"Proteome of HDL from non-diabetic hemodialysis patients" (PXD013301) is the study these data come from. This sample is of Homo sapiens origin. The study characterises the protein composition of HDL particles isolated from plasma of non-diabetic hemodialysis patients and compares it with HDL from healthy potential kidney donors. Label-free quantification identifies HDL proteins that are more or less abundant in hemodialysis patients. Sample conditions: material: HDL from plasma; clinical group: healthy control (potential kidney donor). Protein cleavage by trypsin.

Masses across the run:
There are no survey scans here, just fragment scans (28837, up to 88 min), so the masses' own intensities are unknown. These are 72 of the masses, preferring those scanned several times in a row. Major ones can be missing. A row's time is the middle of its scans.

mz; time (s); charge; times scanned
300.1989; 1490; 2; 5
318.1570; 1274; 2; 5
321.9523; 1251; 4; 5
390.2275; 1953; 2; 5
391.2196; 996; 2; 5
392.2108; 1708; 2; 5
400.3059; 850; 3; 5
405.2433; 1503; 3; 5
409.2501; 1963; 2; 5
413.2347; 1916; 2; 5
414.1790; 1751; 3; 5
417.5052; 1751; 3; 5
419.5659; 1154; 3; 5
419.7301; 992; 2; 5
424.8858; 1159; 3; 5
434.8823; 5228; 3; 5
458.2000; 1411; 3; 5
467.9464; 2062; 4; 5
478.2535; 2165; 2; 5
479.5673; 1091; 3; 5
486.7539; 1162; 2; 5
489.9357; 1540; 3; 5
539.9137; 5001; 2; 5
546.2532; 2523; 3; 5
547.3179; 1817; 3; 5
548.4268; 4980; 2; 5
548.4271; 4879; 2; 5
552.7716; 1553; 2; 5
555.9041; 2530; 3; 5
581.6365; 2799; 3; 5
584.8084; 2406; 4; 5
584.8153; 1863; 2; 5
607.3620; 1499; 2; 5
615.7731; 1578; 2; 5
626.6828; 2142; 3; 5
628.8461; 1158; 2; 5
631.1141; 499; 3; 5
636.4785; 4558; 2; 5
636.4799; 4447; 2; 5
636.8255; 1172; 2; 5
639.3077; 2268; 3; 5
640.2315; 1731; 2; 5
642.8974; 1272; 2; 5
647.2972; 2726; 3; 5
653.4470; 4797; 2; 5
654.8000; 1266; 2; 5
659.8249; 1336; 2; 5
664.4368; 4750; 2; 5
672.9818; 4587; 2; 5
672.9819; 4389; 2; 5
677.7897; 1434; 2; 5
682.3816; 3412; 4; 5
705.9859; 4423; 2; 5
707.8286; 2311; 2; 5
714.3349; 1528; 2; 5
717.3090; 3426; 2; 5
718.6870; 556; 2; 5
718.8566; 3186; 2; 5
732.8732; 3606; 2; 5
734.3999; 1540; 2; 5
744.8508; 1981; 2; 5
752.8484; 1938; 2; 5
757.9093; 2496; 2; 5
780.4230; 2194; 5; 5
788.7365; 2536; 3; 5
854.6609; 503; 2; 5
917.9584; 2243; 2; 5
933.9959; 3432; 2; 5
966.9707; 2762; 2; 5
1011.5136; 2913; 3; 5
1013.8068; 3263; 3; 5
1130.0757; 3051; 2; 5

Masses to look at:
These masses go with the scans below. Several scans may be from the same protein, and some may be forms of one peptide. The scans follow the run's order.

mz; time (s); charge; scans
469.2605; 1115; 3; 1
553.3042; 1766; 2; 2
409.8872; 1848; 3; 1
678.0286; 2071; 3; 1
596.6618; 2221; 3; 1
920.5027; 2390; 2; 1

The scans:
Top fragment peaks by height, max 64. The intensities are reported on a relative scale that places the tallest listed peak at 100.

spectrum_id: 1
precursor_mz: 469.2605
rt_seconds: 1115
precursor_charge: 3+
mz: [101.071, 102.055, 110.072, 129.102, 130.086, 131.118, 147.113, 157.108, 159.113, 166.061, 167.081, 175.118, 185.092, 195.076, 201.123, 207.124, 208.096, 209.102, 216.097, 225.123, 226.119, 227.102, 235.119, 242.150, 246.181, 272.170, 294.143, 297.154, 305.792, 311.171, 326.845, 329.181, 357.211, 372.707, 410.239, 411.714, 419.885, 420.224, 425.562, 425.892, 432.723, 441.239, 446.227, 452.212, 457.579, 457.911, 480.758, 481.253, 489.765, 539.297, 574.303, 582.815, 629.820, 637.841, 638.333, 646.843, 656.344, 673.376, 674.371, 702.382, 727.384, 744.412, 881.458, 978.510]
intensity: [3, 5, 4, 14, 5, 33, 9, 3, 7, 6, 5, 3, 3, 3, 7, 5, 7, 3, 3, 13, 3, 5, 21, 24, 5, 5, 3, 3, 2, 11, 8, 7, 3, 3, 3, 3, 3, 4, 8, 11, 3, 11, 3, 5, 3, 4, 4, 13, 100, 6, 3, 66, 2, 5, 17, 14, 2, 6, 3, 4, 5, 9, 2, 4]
Peak assignments:
175.118 → y1
272.170 → y2
673.376 → y6
744.412 → y7
372.707 → y7++
881.458 → y8
441.239 → y8++
489.765 → y9++
539.297 → y10++
582.815 → y11++
646.843 → y12++
242.150 → b2
329.181 → b3
978.510 → b10
157.108 → y1-H2O
656.344 → y6-NH3
727.384 → y7-NH3
432.723 → y8-NH3++
481.253 → y9-NH3++
574.303 → y11-NH3++
637.841 → y12-H2O++
638.333 → y12-NH3++
225.123 → b2-NH3
311.171 → b3-H2O
410.239 → b4-H2O
480.758 → b10-H2O++
207.124 → int(PH-CO)
209.102 → int(HA)
216.097 → int(QS)
235.119 → int(PH)
101.071 → immonium Q
110.072 → immonium H
Match: LQSVPHASASRPR (prob. 99%)

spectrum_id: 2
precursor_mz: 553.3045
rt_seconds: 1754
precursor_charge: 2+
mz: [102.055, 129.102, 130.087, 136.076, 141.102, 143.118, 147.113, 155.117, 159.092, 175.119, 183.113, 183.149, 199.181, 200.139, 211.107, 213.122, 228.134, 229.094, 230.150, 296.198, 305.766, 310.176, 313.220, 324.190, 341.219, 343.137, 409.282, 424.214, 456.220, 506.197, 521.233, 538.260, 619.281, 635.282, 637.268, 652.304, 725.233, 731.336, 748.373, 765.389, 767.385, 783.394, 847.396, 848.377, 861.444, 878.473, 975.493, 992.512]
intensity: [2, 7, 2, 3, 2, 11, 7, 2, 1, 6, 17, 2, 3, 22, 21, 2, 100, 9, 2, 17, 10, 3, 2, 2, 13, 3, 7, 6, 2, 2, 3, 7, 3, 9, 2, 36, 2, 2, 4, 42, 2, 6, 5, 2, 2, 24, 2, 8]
Peak assignments:
147.113 → y1
310.176 → y2
424.214 → y3
538.260 → y4
652.304 → y5
765.389 → y6
878.473 → y7
992.512 → y8
228.134 → b2
341.219 → b3
129.102 → y1-H2O
130.087 → y1-NH3
521.233 → y4-NH3
635.282 → y5-NH3
861.444 → y7-NH3
975.493 → y8-NH3
211.107 → b2-NH3
324.190 → b3-NH3
200.139 → a2
313.220 → a3
229.094 → int(NN)
343.137 → int(NNN)
456.220 → int(LNNN)
506.197 → int(NNNY)
136.076 → immonium Y
Match: LNILNNNYK (prob. 99%)

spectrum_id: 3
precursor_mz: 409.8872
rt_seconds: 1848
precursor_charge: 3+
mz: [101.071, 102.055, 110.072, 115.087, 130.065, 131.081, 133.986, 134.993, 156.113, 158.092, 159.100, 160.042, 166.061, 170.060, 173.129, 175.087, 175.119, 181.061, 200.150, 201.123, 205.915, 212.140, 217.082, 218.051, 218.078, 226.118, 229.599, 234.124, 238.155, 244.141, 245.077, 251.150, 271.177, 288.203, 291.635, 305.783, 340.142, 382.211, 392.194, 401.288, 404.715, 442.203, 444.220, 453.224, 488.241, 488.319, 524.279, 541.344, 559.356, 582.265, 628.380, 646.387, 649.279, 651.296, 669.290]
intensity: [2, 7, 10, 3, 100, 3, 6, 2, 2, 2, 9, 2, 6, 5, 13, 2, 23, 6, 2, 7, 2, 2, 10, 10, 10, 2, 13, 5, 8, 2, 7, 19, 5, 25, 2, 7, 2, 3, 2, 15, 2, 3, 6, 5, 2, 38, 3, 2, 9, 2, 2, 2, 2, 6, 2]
Peak assignments:
175.119 → y1
288.203 → y2
401.288 → y3
488.319 → y4
559.356 → y5
646.387 → y6
251.150 → b2
453.224 → b3
582.265 → b4
291.635 → b4++
158.092 → y1-NH3
271.177 → y2-NH3
541.344 → y5-H2O
628.380 → y6-H2O
102.055 → immonium E
110.072 → immonium H
Match: IHW(+15.99)ESASLLR (prob. 90%)

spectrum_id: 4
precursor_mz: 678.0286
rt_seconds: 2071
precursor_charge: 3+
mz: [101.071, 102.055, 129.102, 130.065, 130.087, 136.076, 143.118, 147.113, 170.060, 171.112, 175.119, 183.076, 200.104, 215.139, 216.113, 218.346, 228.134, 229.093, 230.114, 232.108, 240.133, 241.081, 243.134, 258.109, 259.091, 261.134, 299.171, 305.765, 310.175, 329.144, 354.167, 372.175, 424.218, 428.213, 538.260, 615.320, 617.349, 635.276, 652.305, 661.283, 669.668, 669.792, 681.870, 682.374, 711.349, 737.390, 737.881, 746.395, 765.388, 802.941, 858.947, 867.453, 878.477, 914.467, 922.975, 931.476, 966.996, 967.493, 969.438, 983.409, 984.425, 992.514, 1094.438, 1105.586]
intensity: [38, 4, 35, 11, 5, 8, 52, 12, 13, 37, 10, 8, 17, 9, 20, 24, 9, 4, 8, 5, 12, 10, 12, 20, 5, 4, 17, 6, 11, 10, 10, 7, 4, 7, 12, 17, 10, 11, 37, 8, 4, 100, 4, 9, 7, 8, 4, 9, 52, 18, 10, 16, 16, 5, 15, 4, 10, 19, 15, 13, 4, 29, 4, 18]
Relative to scan 2, the neutral mass is about 926.47 Da heavier. Recurring here: scan 2's y1, y2, y3, y4, y5, y6, y7 and y8.
Peak assignments:
147.113 → y1
310.175 → y2
424.218 → y3
538.260 → y4
652.305 → y5
765.388 → y6
878.477 → y7
992.514 → y8
1105.586 → y9
617.349 → y10++
681.870 → y11++
746.395 → y12++
802.941 → y13++
867.453 → y14++
931.476 → y15++
966.996 → y16++
171.112 → b2
299.171 → b3
428.213 → b4
129.102 → y1-H2O
130.087 → y1-NH3
635.276 → y5-NH3
737.390 → y12-H2O++
737.881 → y12-NH3++
858.947 → y14-NH3++
922.975 → y15-NH3++
682.374 → b12-NH3++
143.118 → a2
200.104 → int(AQ)
215.139 → int(EL-CO)
228.134 → int(LN)
229.093 → int(NN)
230.114 → int(QE-CO)
241.081 → int(EE-H2O)
243.134 → int(EL)
258.109 → int(QE)
259.091 → int(EE)
329.144 → int(AQE)
354.167 → int(ELE-H2O)
372.175 → int(ELE)
101.071 → immonium Q
102.055 → immonium E
136.076 → immonium Y
967.493 → y16++ M+1
Match: VAQELEEKLNILNNNYK (prob. 99%)

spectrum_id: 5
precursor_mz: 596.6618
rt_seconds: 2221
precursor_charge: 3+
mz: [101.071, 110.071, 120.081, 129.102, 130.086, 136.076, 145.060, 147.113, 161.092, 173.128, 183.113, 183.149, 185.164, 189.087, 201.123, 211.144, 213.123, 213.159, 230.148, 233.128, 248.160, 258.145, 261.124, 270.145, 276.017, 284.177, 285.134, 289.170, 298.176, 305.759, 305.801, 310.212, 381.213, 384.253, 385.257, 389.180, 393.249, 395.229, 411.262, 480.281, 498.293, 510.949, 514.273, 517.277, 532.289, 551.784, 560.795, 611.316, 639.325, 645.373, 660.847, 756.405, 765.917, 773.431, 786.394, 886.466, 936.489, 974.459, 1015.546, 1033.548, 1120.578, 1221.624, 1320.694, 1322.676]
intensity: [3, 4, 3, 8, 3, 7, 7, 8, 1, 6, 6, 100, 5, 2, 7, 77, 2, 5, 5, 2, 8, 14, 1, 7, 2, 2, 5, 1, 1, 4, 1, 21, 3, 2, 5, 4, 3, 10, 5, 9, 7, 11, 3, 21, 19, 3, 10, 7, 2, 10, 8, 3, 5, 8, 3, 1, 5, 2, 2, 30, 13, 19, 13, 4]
Peak assignments:
147.113 → y1
248.160 → y2
395.229 → y3
532.289 → y4
645.373 → y5
773.431 → y6
936.489 → y7
1033.548 → y8
517.277 → y8++
1120.578 → y9
560.795 → y9++
1221.624 → y10
611.316 → y10++
1320.694 → y11
660.847 → y11++
765.917 → y13++
510.949 → y13+++
145.060 → b2
258.145 → b3
1015.546 → b10
129.102 → y1-H2O
130.086 → y1-NH3
514.273 → y4-H2O
756.405 → y6-NH3
551.784 → y9-H2O++
230.148 → a3
161.092 → int(TS-CO)
173.128 → int(VT-CO)
183.113 → int(VT-H2O)
183.149 → int(IP-CO)
185.164 → int(IV-CO)
189.087 → int(TS)
201.123 → int(VT)
211.144 → int(IP)
213.159 → int(IV)
233.128 → int(PY-CO)
261.124 → int(PY)
285.134 → int(HF)
310.212 → int(PIV)
389.180 → int(PYQ)
411.262 → int(PIVT)
498.293 → int(PIVTS)
639.325 → int(PYQIH)
786.394 → int(PYQIHF)
101.071 → immonium Q
110.071 → immonium H
120.081 → immonium F
136.076 → immonium Y
Match: SGIPIVTSPYQIHFTK (prob. 99%)

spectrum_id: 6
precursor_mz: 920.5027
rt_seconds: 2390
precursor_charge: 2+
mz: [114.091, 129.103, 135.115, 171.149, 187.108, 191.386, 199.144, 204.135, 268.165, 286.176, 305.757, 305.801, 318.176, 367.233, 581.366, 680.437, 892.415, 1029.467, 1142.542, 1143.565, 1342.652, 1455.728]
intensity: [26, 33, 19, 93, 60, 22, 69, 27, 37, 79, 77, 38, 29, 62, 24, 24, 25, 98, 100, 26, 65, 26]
Peak assignments:
204.135 → y2
318.176 → y3
892.415 → y7
1029.467 → y8
1142.542 → y9
1342.652 → y11
199.144 → b2
286.176 → b3
129.103 → y1-H2O
187.108 → y2-NH3
268.165 → b3-H2O
367.233 → b4-H2O
581.366 → b6-H2O
680.437 → b7-H2O
171.149 → a2
Match: VVSVLTVLHQDW(+31.99)LNGK (prob. 85%)

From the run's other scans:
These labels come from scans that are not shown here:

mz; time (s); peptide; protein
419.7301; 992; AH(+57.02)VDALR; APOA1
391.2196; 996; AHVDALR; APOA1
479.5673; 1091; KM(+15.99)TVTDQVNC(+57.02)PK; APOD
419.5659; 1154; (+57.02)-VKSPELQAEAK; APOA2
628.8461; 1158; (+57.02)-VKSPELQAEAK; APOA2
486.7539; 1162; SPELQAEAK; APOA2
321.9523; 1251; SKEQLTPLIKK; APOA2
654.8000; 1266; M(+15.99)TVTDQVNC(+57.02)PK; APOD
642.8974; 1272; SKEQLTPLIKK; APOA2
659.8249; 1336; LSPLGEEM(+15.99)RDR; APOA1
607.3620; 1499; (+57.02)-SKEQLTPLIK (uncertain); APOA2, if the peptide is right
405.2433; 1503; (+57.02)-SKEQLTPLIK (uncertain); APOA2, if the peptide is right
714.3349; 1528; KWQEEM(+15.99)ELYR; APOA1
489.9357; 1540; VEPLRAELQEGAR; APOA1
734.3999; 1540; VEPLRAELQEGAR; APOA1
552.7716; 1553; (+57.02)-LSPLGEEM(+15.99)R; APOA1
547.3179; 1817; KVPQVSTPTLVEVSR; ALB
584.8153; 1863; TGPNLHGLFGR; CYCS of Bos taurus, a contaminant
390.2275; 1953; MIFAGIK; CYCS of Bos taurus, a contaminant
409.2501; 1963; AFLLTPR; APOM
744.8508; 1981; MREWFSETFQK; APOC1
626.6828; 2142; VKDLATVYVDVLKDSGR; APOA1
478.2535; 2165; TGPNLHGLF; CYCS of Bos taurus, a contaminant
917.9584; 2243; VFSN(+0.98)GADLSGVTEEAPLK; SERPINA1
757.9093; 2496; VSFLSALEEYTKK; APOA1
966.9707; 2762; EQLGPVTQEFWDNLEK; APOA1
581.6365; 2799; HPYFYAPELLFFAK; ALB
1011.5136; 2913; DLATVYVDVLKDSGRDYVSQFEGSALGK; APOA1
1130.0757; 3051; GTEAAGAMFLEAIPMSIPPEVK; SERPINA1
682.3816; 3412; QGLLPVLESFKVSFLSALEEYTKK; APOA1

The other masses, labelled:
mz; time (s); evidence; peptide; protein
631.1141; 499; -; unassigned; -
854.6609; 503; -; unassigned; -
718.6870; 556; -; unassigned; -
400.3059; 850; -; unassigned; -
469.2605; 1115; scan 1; LQSVPHASASRPR; APOL1
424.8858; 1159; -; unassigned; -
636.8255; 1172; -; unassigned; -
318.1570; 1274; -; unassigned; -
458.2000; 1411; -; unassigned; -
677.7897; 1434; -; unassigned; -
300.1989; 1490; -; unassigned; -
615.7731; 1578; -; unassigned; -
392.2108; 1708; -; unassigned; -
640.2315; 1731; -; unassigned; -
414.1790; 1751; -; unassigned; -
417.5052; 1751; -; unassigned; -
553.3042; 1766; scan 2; LNILNNNYK; APOL1
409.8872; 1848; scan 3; IHW(+15.99)ESASLLR; C3
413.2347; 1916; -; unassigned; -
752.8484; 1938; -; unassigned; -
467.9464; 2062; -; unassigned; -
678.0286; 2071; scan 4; VAQELEEKLNILNNNYK; APOL1
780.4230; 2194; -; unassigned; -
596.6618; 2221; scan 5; SGIPIVTSPYQIHFTK; C3
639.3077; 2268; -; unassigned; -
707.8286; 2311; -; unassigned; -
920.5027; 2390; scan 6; VVSVLTVLHQDW(+31.99)LNGK; Immunoglobulin gamma-1 heavy chain (P0DOX5) (or a close relative)
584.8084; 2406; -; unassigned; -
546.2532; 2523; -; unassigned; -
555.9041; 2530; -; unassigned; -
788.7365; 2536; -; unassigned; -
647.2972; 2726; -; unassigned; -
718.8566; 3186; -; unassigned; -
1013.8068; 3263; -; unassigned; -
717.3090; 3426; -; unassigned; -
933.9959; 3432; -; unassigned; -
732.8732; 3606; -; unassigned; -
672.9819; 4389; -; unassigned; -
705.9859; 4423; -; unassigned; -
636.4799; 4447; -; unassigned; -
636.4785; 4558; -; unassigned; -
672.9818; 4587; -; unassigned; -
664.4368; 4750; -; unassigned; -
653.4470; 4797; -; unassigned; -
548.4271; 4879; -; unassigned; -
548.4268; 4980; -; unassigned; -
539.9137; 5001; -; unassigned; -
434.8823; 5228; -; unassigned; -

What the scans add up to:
- Scans 1, 2 and 4: 3 peptides of Apolipoprotein L1 (APOL1, O14791). These scans cover residues 293-305 and 374-390 of its 398 residues.
- Scans 3 and 5: 2 peptides of Complement C3 (C3, P01024). These scans cover residues 344-359 and 1311-1320 of its 1663 residues.